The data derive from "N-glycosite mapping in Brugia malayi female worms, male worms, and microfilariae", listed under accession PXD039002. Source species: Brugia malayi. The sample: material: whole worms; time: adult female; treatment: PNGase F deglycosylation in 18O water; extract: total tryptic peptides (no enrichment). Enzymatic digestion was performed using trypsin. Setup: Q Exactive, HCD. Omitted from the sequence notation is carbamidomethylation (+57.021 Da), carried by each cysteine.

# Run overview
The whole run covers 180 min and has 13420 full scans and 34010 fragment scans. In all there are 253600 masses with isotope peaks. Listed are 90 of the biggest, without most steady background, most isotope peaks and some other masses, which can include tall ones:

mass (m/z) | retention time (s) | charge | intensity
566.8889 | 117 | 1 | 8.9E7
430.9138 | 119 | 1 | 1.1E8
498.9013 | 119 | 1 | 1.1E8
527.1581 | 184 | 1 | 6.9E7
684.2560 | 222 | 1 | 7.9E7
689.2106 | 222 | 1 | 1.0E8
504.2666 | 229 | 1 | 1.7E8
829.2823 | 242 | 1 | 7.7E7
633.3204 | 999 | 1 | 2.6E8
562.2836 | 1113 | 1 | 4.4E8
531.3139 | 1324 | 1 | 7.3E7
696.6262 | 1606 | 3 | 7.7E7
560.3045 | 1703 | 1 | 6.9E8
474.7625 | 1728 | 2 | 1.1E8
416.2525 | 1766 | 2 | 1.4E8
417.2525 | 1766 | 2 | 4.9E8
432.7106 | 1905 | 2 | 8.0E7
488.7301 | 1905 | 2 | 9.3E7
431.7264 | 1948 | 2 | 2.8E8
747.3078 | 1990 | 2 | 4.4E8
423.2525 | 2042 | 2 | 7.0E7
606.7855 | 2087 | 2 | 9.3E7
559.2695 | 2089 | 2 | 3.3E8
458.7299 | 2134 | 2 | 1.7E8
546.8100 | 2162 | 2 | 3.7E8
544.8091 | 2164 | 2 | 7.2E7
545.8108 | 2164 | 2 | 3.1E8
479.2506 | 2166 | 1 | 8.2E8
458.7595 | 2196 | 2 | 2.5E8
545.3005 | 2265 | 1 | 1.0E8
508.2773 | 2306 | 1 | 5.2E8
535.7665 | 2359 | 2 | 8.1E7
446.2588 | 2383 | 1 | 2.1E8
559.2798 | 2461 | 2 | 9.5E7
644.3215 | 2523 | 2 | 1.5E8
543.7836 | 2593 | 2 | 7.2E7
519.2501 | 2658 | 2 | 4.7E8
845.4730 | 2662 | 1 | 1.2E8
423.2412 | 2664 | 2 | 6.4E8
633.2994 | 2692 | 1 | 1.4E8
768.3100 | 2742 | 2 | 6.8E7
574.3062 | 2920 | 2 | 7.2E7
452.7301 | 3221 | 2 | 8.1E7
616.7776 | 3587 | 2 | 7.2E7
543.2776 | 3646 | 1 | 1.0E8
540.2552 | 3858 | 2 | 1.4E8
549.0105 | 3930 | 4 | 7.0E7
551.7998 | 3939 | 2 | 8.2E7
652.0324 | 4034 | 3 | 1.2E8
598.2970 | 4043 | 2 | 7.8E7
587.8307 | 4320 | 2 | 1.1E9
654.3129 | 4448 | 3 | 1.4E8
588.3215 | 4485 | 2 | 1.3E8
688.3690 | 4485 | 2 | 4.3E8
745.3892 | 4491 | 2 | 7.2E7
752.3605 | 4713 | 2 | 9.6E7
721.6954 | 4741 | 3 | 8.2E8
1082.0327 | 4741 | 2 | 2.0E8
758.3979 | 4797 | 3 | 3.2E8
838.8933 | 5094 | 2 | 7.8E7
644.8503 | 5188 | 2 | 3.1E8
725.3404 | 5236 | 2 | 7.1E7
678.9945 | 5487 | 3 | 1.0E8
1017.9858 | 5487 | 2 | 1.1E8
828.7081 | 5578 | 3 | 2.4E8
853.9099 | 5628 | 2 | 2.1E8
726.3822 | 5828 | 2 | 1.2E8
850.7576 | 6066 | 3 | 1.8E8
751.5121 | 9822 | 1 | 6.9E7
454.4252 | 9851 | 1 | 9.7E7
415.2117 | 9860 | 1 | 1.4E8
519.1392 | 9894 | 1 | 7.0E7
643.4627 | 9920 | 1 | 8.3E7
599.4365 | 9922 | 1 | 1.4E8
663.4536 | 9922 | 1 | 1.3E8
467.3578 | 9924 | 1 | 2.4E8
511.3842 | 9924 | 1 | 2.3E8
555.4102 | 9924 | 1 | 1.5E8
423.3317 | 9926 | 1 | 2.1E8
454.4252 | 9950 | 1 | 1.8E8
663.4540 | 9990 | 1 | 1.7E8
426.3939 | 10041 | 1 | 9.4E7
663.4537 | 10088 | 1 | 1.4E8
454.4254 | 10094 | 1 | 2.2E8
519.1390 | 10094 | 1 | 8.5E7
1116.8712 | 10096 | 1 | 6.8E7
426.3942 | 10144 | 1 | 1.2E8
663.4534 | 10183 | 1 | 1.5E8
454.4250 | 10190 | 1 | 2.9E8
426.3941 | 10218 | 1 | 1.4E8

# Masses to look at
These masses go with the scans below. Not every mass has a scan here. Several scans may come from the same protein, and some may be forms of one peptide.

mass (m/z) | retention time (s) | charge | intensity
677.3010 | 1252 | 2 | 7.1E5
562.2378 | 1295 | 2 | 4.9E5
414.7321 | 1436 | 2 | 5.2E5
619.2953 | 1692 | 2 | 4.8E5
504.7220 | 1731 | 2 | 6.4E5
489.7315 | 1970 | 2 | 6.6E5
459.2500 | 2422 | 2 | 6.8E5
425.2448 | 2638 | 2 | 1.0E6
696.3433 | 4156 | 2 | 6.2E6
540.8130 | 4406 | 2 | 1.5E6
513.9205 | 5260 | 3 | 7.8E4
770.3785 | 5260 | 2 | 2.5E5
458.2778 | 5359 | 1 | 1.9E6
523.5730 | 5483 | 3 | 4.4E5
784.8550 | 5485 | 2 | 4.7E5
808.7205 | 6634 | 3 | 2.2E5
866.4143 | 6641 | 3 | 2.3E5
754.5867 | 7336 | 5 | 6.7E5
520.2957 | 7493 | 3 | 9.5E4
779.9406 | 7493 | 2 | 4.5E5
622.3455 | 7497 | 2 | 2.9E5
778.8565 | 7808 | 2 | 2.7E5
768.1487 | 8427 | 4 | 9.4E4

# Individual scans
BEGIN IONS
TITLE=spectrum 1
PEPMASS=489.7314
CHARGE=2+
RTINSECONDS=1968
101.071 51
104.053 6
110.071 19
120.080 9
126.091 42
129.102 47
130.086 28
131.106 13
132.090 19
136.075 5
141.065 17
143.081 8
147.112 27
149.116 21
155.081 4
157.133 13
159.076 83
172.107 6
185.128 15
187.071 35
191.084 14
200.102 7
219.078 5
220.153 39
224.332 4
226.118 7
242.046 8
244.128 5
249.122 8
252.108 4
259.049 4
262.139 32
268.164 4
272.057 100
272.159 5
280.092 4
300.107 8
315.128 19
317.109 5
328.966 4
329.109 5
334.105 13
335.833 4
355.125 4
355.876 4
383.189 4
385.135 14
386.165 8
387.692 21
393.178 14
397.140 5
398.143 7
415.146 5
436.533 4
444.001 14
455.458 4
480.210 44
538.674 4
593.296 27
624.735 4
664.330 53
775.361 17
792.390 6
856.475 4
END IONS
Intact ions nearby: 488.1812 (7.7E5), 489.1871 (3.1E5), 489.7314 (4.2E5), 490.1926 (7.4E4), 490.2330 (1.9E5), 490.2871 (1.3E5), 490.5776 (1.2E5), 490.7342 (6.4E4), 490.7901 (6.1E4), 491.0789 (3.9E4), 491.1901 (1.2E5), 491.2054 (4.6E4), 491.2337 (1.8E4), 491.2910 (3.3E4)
Identified fragments:
147.112 → y1 +K
262.139 → y2 +D
393.178 → y3 +M
480.210 → y4 +S
593.296 → y5 +I
664.330 → y6 +A
792.390 → y7 +Q
187.071 → b2 +DA
315.128 → b3 +Q
386.165 → b4 +A
129.102 → y1-H2O
130.086 → y1-NH3
244.128 → y2-H2O
775.361 → y7-NH3
387.692 → y7-H2O^2
159.076 → a2
157.133 → internal-AI-CO
172.107 → internal-AQ-CO
185.128 → internal-AI
191.084 → internal-SM-CO
200.102 → internal-AQ
219.078 → internal-SM
272.159 → internal-AIS
334.105 → internal-SMD
101.071 → imm Q
104.053 → imm M
Top candidate: DAQAISMDK
Est. probability: 99%
Protein: alpha-glucosidase (Bma-atgp-2, A0A0H5SMG8)

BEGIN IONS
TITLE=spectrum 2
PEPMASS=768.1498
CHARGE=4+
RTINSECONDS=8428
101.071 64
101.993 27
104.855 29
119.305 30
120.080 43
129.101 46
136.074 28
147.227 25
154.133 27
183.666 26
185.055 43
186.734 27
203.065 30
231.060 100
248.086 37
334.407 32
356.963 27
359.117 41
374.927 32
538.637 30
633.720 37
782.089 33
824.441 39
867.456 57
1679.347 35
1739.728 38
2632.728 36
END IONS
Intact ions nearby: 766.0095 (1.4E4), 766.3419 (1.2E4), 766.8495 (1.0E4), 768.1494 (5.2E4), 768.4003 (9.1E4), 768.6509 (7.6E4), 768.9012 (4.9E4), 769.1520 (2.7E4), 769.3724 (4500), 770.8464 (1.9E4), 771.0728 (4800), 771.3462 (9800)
Identified fragments: -
Top candidate: unassigned

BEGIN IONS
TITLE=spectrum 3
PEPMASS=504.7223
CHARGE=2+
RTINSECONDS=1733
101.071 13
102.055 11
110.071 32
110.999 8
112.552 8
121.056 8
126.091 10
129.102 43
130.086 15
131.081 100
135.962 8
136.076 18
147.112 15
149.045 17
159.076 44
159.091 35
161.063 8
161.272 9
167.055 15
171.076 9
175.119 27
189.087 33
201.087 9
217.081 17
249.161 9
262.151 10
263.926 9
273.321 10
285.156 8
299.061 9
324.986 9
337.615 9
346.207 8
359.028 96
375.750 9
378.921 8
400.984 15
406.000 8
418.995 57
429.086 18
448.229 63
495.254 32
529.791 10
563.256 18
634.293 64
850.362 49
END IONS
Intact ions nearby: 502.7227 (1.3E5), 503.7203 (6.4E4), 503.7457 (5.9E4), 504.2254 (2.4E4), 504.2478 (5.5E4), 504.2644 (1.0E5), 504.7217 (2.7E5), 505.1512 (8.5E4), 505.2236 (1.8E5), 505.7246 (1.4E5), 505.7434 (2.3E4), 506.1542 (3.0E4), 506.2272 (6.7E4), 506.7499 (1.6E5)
Identified fragments:
175.119 → y1 +R
262.151 → y2 +S
448.229 → y3 +W
563.256 → y4 +D
634.293 → y5 +A
850.362 → y7 +SE
159.076 → b2 +SA
131.081 → a2
102.055 → imm E
159.091 → imm W
Top candidate: SASEADWSR
Est. probability: 99%
Protein: alpha-glucosidase (Bma-atgp-2, A0A0H5SMG8)

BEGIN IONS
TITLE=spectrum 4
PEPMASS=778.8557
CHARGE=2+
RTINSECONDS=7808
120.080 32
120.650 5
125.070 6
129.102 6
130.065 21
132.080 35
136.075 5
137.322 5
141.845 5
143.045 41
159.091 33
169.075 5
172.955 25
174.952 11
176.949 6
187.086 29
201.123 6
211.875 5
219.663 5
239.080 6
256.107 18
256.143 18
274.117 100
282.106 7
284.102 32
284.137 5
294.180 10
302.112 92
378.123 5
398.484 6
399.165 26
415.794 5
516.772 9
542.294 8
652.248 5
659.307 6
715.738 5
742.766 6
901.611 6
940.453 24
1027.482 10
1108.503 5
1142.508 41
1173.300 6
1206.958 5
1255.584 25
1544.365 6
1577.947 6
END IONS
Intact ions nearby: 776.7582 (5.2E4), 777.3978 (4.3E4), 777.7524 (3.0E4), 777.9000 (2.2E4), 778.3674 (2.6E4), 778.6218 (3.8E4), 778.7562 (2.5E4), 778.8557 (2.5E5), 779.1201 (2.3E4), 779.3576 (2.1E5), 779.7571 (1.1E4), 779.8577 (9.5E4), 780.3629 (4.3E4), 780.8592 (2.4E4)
Identified fragments:
294.180 → y2 +FK
542.294 → y4 +TF
940.453 → y7 +PWD
1027.482 → y8 +S
1142.508 → y9 +D
1255.584 → y10 +I
302.112 → b2 +DW
129.102 → y1-H2O
284.102 → b2-H2O
274.117 → a2
256.143 → internal-PW-CO
284.137 → internal-PW
399.165 → internal-PWD
120.080 → imm F
159.091 → imm W
Top candidate: DWIDSPWDTFFK
Est. probability: 99%
Protein: 2-oxoglutarate dehydrogenase, mitochondrial (bma-ogdh-1, A0A0H5S5J7)

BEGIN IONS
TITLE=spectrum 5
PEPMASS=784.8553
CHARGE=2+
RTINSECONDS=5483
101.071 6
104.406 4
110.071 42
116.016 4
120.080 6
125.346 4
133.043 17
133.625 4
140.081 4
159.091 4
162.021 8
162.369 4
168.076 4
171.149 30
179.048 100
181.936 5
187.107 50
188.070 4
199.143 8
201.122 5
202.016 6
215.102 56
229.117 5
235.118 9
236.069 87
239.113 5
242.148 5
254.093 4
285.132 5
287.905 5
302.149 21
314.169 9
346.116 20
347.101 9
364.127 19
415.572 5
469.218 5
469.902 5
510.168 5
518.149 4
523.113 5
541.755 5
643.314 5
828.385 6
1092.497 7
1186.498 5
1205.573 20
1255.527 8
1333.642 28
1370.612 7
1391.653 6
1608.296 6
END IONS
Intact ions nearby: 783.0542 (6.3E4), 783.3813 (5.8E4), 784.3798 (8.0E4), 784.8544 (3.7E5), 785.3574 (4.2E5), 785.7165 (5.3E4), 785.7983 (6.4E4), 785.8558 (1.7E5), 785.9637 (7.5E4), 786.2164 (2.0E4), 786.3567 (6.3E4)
Identified fragments:
179.048 → y1 +C
236.069 → y2 +G
364.127 → y3 +Q
1255.527 → y10
215.102 → b2 +DV
314.169 → b3 +V
828.385 → b7
1092.497 → b9 +TY
1205.573 → b10 +L
1333.642 → b11 +Q
346.116 → y3-H2O
347.101 → y3-NH3
187.107 → a2
171.149 → internal-VV-CO
199.143 → internal-VV
201.122 → internal-VE-CO
229.117 → internal-VE
239.113 → internal-HT
242.148 → internal-LQ
285.132 → internal-FH
101.071 → imm Q
110.071 → imm H
120.080 → imm F
133.043 → imm C(cam)
Top candidate: DVVETFHTYLQGC
Est. probability: 99%
Protein: BMA-SRAP-1 (Bma-srap-1, A0A4E9FCR9)

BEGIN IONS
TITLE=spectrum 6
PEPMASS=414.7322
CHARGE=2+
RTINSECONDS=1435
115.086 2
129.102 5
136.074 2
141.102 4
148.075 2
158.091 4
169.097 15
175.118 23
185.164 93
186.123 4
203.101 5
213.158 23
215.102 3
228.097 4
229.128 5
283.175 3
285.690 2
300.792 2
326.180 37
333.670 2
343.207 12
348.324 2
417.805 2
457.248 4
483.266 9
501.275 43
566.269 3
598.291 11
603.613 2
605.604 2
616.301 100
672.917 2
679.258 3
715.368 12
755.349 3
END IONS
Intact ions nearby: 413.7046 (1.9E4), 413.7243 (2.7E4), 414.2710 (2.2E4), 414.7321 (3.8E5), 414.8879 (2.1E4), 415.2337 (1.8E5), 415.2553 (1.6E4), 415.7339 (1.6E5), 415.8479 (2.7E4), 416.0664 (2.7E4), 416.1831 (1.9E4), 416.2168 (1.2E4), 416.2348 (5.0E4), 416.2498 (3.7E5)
Identified fragments:
175.118 → y1 +R
343.207 → y3 +PA
501.275 → y5 +GT
616.301 → y6 +D
715.368 → y7 +V
213.158 → b2 +LV
158.091 → y1-NH3
229.128 → y2-NH3
326.180 → y3-NH3
483.266 → y5-H2O
598.291 → y6-H2O
185.164 → a2
141.102 → internal-PA-CO
169.097 → internal-PA
215.102 → internal-VD
Top candidate: LVDGTPAR
Est. probability: 99%
Protein: BMA-SRAP-1 (Bma-srap-1, A0A4E9FCR9)

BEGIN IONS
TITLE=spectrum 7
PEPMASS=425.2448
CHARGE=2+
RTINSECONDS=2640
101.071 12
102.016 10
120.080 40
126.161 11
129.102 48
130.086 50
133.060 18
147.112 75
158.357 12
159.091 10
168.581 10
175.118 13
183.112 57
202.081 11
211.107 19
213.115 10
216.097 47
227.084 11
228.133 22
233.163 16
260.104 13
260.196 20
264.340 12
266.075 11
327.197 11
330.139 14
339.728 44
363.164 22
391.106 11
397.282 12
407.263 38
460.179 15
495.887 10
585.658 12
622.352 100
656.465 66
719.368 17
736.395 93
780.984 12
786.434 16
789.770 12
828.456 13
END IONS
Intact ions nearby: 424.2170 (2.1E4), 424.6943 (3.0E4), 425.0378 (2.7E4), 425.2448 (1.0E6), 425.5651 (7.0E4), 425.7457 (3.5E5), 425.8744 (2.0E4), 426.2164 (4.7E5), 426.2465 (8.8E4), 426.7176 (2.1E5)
Identified fragments:
147.112 → y1 +K
260.196 → y2 +I
407.263 → y3 +F
622.352 → y5 +SQ
736.395 → y6 +N
228.133 → b2 +LN
129.102 → y1-H2O
130.086 → y1-NH3
719.368 → y6-NH3
211.107 → b2-NH3
202.081 → internal-NS
216.097 → internal-SQ
330.139 → internal-NSQ
363.164 → internal-SQF
101.071 → imm Q
120.080 → imm F
Top candidate: LNSQFIK
Est. probability: 90%
Protein: BMA-SRAP-1 (Bma-srap-1, A0A4E9FCR9)

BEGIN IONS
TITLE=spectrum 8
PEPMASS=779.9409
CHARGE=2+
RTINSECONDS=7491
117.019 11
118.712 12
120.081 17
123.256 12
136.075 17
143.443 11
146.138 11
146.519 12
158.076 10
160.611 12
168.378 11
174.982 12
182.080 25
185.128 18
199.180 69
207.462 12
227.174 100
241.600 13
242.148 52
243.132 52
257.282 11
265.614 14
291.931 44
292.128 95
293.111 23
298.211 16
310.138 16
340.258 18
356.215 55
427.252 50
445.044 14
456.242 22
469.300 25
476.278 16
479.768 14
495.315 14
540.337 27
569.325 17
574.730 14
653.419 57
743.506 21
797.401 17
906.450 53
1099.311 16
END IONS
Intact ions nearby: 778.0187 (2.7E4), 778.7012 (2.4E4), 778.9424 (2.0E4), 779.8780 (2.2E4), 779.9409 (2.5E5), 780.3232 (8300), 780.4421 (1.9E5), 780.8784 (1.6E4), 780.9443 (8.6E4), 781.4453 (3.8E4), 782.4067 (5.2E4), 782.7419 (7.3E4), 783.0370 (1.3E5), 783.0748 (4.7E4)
Identified fragments:
182.080 → y1 +Y
310.138 → y2 +Q
906.450 → y8
227.174 → b2 +II
340.258 → b3 +L
469.300 → b4 +E
653.419 → b6 +LA
292.128 → y2-H2O
293.111 → y2-NH3
199.180 → a2
356.215 → internal-ILE
427.252 → internal-LELA
136.075 → imm Y
Top candidate: IILELAPDTGLLQY
Est. probability: 90%
Protein: Isochorismatase domain-containing protein 1 (Bma-marb-1, A0A4E9FQW5)

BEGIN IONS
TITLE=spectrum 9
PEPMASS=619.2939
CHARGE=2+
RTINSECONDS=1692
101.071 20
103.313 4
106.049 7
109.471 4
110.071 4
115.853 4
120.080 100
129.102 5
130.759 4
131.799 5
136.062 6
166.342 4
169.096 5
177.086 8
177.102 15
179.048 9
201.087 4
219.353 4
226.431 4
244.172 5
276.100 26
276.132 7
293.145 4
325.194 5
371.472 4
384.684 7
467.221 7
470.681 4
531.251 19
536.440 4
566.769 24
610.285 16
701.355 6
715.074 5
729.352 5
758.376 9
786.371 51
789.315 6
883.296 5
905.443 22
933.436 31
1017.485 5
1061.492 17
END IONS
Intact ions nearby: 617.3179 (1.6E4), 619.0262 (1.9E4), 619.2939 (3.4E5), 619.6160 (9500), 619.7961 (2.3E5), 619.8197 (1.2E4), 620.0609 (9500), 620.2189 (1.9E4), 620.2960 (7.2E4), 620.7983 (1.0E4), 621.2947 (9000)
Identified fragments:
106.049 → y1 +S
177.086 → y2 +A
610.285 → y6
325.194 → b3 +RPA
729.352 → b7
786.371 → b8 +G
933.436 → b9 +F
467.221 → b9^2
1061.492 → b10 +Q
531.251 → b10^2
566.769 → b11^2 +A
384.684 → b8-H2O^2
701.355 → a7
758.376 → a8
905.443 → a9
169.096 → internal-PA
201.087 → internal-AE
276.132 → internal-FQ
101.071 → imm Q
120.080 → imm F
Top candidate: RPAESSTGFQAS
Est. probability: 99%
Protein: BMA-SRAP-1 (Bma-srap-1, A0A4E9FCR9)

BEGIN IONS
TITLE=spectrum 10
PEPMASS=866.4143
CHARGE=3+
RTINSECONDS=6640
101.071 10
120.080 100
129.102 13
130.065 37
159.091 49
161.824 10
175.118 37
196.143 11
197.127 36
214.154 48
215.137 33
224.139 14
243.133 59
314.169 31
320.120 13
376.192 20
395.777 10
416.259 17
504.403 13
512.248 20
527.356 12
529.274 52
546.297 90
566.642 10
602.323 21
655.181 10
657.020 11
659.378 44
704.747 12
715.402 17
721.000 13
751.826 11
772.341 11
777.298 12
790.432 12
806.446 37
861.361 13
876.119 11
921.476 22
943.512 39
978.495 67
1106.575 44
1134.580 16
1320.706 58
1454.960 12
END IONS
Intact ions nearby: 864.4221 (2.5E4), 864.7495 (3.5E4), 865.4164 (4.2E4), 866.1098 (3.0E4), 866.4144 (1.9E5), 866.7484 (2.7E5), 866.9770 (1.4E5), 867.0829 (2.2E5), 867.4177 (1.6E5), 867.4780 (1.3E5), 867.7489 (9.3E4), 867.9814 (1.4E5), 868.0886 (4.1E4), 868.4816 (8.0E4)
Identified fragments:
175.118 → y1 +R
376.192 → y3 +SN
546.297 → y5 +GL
659.378 → y6 +I
806.446 → y7 +F
921.476 → y8 +D
978.495 → y9 +G
1134.580 → y11 +GV
529.274 → b4
224.139 → b2-H2O
512.248 → b4-NH3
101.071 → a1
214.154 → a2
320.120 → internal-GDF
120.080 → imm F
159.091 → imm W
Top candidate: QIWTPSFQDSDASGVGDFIGLSNR
Est. probability: 90%
Protein: alpha-glucosidase (Bma-atgp-2, A0A0H5SMG8)

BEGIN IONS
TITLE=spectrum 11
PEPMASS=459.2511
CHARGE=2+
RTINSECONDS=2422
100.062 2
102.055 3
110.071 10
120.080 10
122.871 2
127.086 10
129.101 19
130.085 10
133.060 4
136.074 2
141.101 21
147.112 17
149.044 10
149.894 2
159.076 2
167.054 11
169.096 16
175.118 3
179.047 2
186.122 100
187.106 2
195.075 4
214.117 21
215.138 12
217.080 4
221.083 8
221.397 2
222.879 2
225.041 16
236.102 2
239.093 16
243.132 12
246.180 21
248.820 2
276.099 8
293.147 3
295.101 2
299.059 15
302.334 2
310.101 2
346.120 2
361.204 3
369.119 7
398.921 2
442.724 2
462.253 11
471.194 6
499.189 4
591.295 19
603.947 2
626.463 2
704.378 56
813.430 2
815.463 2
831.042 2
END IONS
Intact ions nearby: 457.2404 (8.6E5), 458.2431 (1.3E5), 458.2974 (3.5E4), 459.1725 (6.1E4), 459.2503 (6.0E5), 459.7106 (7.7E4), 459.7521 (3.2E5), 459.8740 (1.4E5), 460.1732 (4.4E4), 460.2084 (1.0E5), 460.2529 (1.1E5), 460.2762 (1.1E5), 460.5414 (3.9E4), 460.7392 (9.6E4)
Identified fragments:
147.112 → y1 +K
246.180 → y2 +V
361.204 → y3 +D
462.253 → y4 +T
591.295 → y5 +E
704.378 → y6 +L
214.117 → b2 +NV
129.101 → y1-H2O
130.085 → y1-NH3
186.122 → a2
215.138 → internal-LE-CO
217.080 → internal-TD
243.132 → internal-LE
346.120 → internal-ETD
102.055 → imm E
Top candidate: NVLETDVK
Est. probability: 99%
Protein: BMA-SRAP-1 (Bma-srap-1, A0A4E9FCR9)

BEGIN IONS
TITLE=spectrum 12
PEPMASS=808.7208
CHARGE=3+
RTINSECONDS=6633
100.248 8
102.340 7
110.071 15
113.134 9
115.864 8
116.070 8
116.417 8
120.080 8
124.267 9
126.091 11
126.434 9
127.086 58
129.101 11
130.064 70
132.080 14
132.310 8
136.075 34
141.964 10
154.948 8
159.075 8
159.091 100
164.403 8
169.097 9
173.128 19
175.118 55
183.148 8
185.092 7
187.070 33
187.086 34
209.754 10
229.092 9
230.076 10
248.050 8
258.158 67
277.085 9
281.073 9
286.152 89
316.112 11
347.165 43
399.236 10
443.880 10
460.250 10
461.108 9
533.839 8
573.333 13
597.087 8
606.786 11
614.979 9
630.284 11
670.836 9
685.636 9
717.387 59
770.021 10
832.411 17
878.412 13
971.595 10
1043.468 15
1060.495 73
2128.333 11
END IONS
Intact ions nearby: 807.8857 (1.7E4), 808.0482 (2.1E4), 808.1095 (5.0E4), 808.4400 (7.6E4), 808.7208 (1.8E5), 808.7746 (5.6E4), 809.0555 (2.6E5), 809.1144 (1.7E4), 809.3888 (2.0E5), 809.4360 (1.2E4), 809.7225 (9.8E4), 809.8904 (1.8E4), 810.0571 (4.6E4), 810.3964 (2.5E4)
Identified fragments:
175.118 → y1 +R
347.165 → y3 +GD
460.250 → y4 +L
573.333 → y5 +L
717.387 → y7 +GS
832.411 → y8 +D
1060.495 → y10 +NN
286.152 → b2 +VW
399.236 → b3 +I
1043.468 → y10-NH3
258.158 → a2
159.075 → internal-GE-CO
187.070 → internal-GE
229.092 → internal-NN
230.076 → internal-ND
316.112 → internal-GEE
136.075 → imm Y
159.091 → imm W
Top candidate: VWIGEEYWTTVNNDGSLLGDR
Est. probability: 90%
Protein: Uncharacterized protein (Bma-pqn-52, A0A4E9FFL2)

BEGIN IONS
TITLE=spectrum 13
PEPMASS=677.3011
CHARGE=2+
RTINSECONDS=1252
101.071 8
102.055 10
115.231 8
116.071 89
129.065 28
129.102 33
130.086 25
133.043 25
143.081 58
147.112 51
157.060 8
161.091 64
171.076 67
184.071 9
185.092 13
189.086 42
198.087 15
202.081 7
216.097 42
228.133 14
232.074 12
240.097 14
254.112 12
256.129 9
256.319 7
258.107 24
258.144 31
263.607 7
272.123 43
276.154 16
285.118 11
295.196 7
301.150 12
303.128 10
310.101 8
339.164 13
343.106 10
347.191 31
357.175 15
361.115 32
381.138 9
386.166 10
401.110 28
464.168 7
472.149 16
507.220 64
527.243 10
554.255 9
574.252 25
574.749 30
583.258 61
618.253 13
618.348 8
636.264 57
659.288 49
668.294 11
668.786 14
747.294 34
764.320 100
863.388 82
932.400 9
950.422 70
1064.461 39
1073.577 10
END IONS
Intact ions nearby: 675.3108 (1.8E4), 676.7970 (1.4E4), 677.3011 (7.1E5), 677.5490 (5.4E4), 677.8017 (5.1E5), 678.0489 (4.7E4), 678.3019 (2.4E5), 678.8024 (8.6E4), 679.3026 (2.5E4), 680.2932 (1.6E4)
Identified fragments:
147.112 → y1 +K
276.154 → y2 +E
347.191 → y3 +A
507.220 → y4 +C
636.264 → y5 +E
764.320 → y6 +Q
863.388 → y7 +V
950.422 → y8 +S
1064.461 → y9 +N
583.258 → y10^2 +T
189.086 → b2 +ST
129.102 → y1-H2O
130.086 → y1-NH3
258.144 → y2-H2O
618.253 → y5-H2O
747.294 → y6-NH3
932.400 → y8-H2O
574.252 → y10-H2O^2
574.749 → y10-NH3^2
171.076 → b2-H2O
272.123 → b3-H2O
386.166 → b4-H2O
161.091 → a2
668.294 → precursor-H2O^2
668.786 → precursor-NH3^2
184.071 → internal-NS-H2O
198.087 → internal-TN-H2O
202.081 → internal-NS
216.097 → internal-TN
228.133 → internal-VQ
232.074 → internal-CA
240.097 → internal-QE-H2O
258.107 → internal-QE
285.118 → internal-TNS-H2O
301.150 → internal-NSV
303.128 → internal-TNS
339.164 → internal-VQE-H2O
343.106 → internal-ECA-H2O
357.175 → internal-VQE
361.115 → internal-ECA
101.071 → imm Q
102.055 → imm E
133.043 → imm C(cam)
Top candidate: STTNSVQECAEK
Est. probability: 99%
Protein: BMA-SRAP-1 (Bma-srap-1, A0A4E9FCR9)

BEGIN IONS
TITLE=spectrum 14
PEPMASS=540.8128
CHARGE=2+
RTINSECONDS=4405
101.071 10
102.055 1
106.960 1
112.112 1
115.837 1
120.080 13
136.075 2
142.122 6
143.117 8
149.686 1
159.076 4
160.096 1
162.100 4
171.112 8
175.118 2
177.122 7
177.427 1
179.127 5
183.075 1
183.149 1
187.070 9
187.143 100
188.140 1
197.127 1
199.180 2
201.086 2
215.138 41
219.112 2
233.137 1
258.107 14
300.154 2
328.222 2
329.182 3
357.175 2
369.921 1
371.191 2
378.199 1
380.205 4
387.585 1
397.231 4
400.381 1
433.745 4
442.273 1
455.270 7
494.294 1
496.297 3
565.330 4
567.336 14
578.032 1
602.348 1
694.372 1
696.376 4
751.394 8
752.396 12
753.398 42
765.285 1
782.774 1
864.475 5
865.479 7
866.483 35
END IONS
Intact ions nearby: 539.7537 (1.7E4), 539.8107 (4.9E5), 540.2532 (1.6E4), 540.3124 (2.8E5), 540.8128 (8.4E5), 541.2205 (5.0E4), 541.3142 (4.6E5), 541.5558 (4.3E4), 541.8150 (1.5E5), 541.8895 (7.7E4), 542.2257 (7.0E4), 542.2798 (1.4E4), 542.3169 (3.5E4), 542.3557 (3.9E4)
Identified fragments:
175.118 → y1 +R
496.297 → y4 +LHA
567.336 → y5 +A
753.398 → y7 +AD
866.483 → y8 +L
433.745 → y8^2
215.138 → b2 +TL
328.222 → b3 +L
197.127 → b2-H2O
187.143 → a2
159.076 → internal-AD-CO
187.070 → internal-AD
258.107 → internal-ADA
300.154 → internal-LAD
371.191 → internal-LADA
Top candidate: TLLADALHAR
Est. probability: 50%
Not ruled out: anything else - 50%
Protein: 2-oxoglutarate dehydrogenase, mitochondrial (bma-ogdh-1, A0A0H5S5J7), if the peptide is right

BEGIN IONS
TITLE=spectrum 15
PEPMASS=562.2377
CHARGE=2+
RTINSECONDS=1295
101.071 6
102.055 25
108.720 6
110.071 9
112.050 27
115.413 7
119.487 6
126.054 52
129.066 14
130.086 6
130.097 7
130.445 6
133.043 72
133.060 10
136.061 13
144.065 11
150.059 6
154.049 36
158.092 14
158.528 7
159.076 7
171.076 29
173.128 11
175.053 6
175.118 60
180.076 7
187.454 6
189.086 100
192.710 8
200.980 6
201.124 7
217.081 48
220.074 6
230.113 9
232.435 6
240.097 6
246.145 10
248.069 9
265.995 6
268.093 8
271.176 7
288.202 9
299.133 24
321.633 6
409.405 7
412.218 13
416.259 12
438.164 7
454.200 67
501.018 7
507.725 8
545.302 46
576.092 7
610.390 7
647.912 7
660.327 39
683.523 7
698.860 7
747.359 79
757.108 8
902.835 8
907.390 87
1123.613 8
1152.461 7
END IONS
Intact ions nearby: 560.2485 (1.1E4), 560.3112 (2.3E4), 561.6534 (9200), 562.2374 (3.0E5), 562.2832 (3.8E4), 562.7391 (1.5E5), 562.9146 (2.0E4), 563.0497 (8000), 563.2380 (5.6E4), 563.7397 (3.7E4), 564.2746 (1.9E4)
Identified fragments:
175.118 → y1 +R
288.202 → y2 +L
416.259 → y3 +Q
545.302 → y4 +E
660.327 → y5 +D
747.359 → y6 +S
907.390 → y7 +C
454.200 → y7^2
217.081 → b2 +SE
158.092 → y1-NH3
271.176 → y2-NH3
189.086 → a2
220.074 → internal-CS-CO
248.069 → internal-CS
101.071 → imm Q
102.055 → imm E
133.043 → imm C(cam)
Top candidate: SECSDEQLR
Est. probability: 99%
Protein: BMA-SRAP-1 (Bma-srap-1, A0A4E9FCR9)

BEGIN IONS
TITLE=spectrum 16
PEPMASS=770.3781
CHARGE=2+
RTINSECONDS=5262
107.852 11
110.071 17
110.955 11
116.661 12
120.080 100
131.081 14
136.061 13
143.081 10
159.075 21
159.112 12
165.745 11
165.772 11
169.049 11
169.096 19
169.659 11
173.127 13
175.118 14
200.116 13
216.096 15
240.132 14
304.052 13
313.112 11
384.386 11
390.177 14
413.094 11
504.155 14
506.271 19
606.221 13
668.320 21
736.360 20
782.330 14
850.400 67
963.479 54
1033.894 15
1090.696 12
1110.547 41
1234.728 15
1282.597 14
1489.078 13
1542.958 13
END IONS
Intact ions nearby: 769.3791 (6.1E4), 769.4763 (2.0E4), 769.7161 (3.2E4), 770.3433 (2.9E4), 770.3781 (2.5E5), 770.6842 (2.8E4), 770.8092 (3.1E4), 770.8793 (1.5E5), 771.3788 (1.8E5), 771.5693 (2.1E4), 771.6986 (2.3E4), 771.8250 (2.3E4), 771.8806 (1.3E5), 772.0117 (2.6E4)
Identified fragments:
175.118 → y1 +R
506.271 → y4 +MSI
736.360 → y6 +TE
850.400 → y7 +N
963.479 → y8 +L
1110.547 → y9 +F
1282.597 → y11 +GD
668.320 → y12-H2O^2
169.096 → b2-H2O
240.132 → b3-H2O
159.112 → a2
131.081 → internal-SA-CO
159.075 → internal-SA
216.096 → internal-NT
120.080 → imm F
Top candidate: VSAGDFLNTEMSIR
Est. probability: 99%
Protein: BMA-SRAP-1 (Bma-srap-1, A0A4E9FCR9)

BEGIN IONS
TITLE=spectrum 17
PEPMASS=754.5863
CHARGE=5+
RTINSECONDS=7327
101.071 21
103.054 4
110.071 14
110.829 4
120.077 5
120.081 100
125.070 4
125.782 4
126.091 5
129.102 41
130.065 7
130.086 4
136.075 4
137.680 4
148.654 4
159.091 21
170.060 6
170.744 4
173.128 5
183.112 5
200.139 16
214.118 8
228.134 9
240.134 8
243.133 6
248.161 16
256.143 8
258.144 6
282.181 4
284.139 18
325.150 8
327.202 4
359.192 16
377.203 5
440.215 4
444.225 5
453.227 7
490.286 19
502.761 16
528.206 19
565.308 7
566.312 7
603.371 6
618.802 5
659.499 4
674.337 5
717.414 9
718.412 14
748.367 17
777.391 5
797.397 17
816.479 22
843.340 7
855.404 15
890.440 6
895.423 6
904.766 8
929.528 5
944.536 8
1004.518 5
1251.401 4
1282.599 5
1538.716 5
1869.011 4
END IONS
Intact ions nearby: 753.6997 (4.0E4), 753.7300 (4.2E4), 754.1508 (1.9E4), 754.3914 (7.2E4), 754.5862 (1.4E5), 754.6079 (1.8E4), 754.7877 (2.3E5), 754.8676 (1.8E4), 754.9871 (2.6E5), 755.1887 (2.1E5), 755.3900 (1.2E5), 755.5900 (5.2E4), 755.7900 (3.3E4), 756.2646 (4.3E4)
Identified fragments: -
Top candidate: unknown

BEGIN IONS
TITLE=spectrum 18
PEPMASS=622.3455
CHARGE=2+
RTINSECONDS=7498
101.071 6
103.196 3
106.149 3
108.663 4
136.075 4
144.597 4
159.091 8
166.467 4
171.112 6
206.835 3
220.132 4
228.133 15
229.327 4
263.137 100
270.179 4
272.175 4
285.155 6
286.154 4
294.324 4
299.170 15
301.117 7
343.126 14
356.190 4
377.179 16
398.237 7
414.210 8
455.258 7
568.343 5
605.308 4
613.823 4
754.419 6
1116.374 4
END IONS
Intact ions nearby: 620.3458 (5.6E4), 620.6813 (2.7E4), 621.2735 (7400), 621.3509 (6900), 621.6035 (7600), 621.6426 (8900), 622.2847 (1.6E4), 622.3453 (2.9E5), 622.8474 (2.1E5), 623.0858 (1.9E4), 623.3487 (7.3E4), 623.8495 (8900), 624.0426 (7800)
Identified fragments:
263.137 → y2 +PF
377.179 → y3 +N
171.112 → b2 +LG
270.179 → b3 +V
398.237 → b4 +Q
568.343 → b6 +AV
754.419 → b7 +W
613.823 → precursor-NH3^2
228.133 → internal-VQ
285.155 → internal-GVQ
286.154 → internal-VW
299.170 → internal-VQA
356.190 → internal-GVQA
414.210 → internal-WLN
101.071 → imm Q
159.091 → imm W
Top candidate: LGVQAVWLNPF
Est. probability: 99%
Protein: alpha-glucosidase (Bma-atgp-2, A0A0H5SMG8)

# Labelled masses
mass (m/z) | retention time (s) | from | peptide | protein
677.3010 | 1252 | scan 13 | STTNSVQECAEK | Bma-srap-1
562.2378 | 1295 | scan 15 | SECSDEQLR | Bma-srap-1
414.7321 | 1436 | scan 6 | LVDGTPAR | Bma-srap-1
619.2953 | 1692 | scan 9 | RPAESSTGFQAS | Bma-srap-1
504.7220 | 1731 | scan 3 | SASEADWSR | Bma-atgp-2
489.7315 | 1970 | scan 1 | DAQAISMDK | Bma-atgp-2
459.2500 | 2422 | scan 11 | NVLETDVK | Bma-srap-1
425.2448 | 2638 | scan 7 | LNSQFIK | Bma-srap-1
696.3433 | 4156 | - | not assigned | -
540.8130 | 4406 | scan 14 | TLLADALHAR (uncertain) | bma-ogdh-1, if the peptide is right
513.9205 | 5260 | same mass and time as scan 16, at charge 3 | VSAGDFLNTEMSIR | Bma-srap-1
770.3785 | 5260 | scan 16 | VSAGDFLNTEMSIR | Bma-srap-1
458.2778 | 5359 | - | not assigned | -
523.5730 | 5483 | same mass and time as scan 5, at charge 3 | DVVETFHTYLQGC | Bma-srap-1
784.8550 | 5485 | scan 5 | DVVETFHTYLQGC | Bma-srap-1
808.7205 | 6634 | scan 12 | VWIGEEYWTTVNNDGSLLGDR | Bma-pqn-52
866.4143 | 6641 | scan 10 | QIWTPSFQDSDASGVGDFIGLSNR | Bma-atgp-2
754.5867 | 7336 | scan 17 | not assigned | -
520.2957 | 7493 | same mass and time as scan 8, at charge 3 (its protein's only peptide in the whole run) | IILELAPDTGLLQY | Bma-marb-1 (rests on one peptide)
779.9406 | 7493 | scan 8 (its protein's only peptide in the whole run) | IILELAPDTGLLQY | Bma-marb-1 (rests on one peptide)
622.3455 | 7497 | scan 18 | LGVQAVWLNPF | Bma-atgp-2
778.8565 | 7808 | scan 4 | DWIDSPWDTFFK | bma-ogdh-1
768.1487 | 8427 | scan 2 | not assigned | -

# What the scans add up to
- Scans 1, 3, 10 and 18: 4 peptides of alpha-glucosidase (Bma-atgp-2, A0A0H5SMG8). These scans cover residues 125-133, 224-247, 254-264 and 409-417 of its 730 residues.
- Scans 5, 6, 7, 9, 11, 13, 15 and 16: 8 peptides of BMA-SRAP-1 (Bma-srap-1, A0A4E9FCR9). These scans cover residues 28-36, 209-220, 291-304, 352-358, 835-847, 859-870, 1456-1463 and 1742-1749 of its 1928 residues.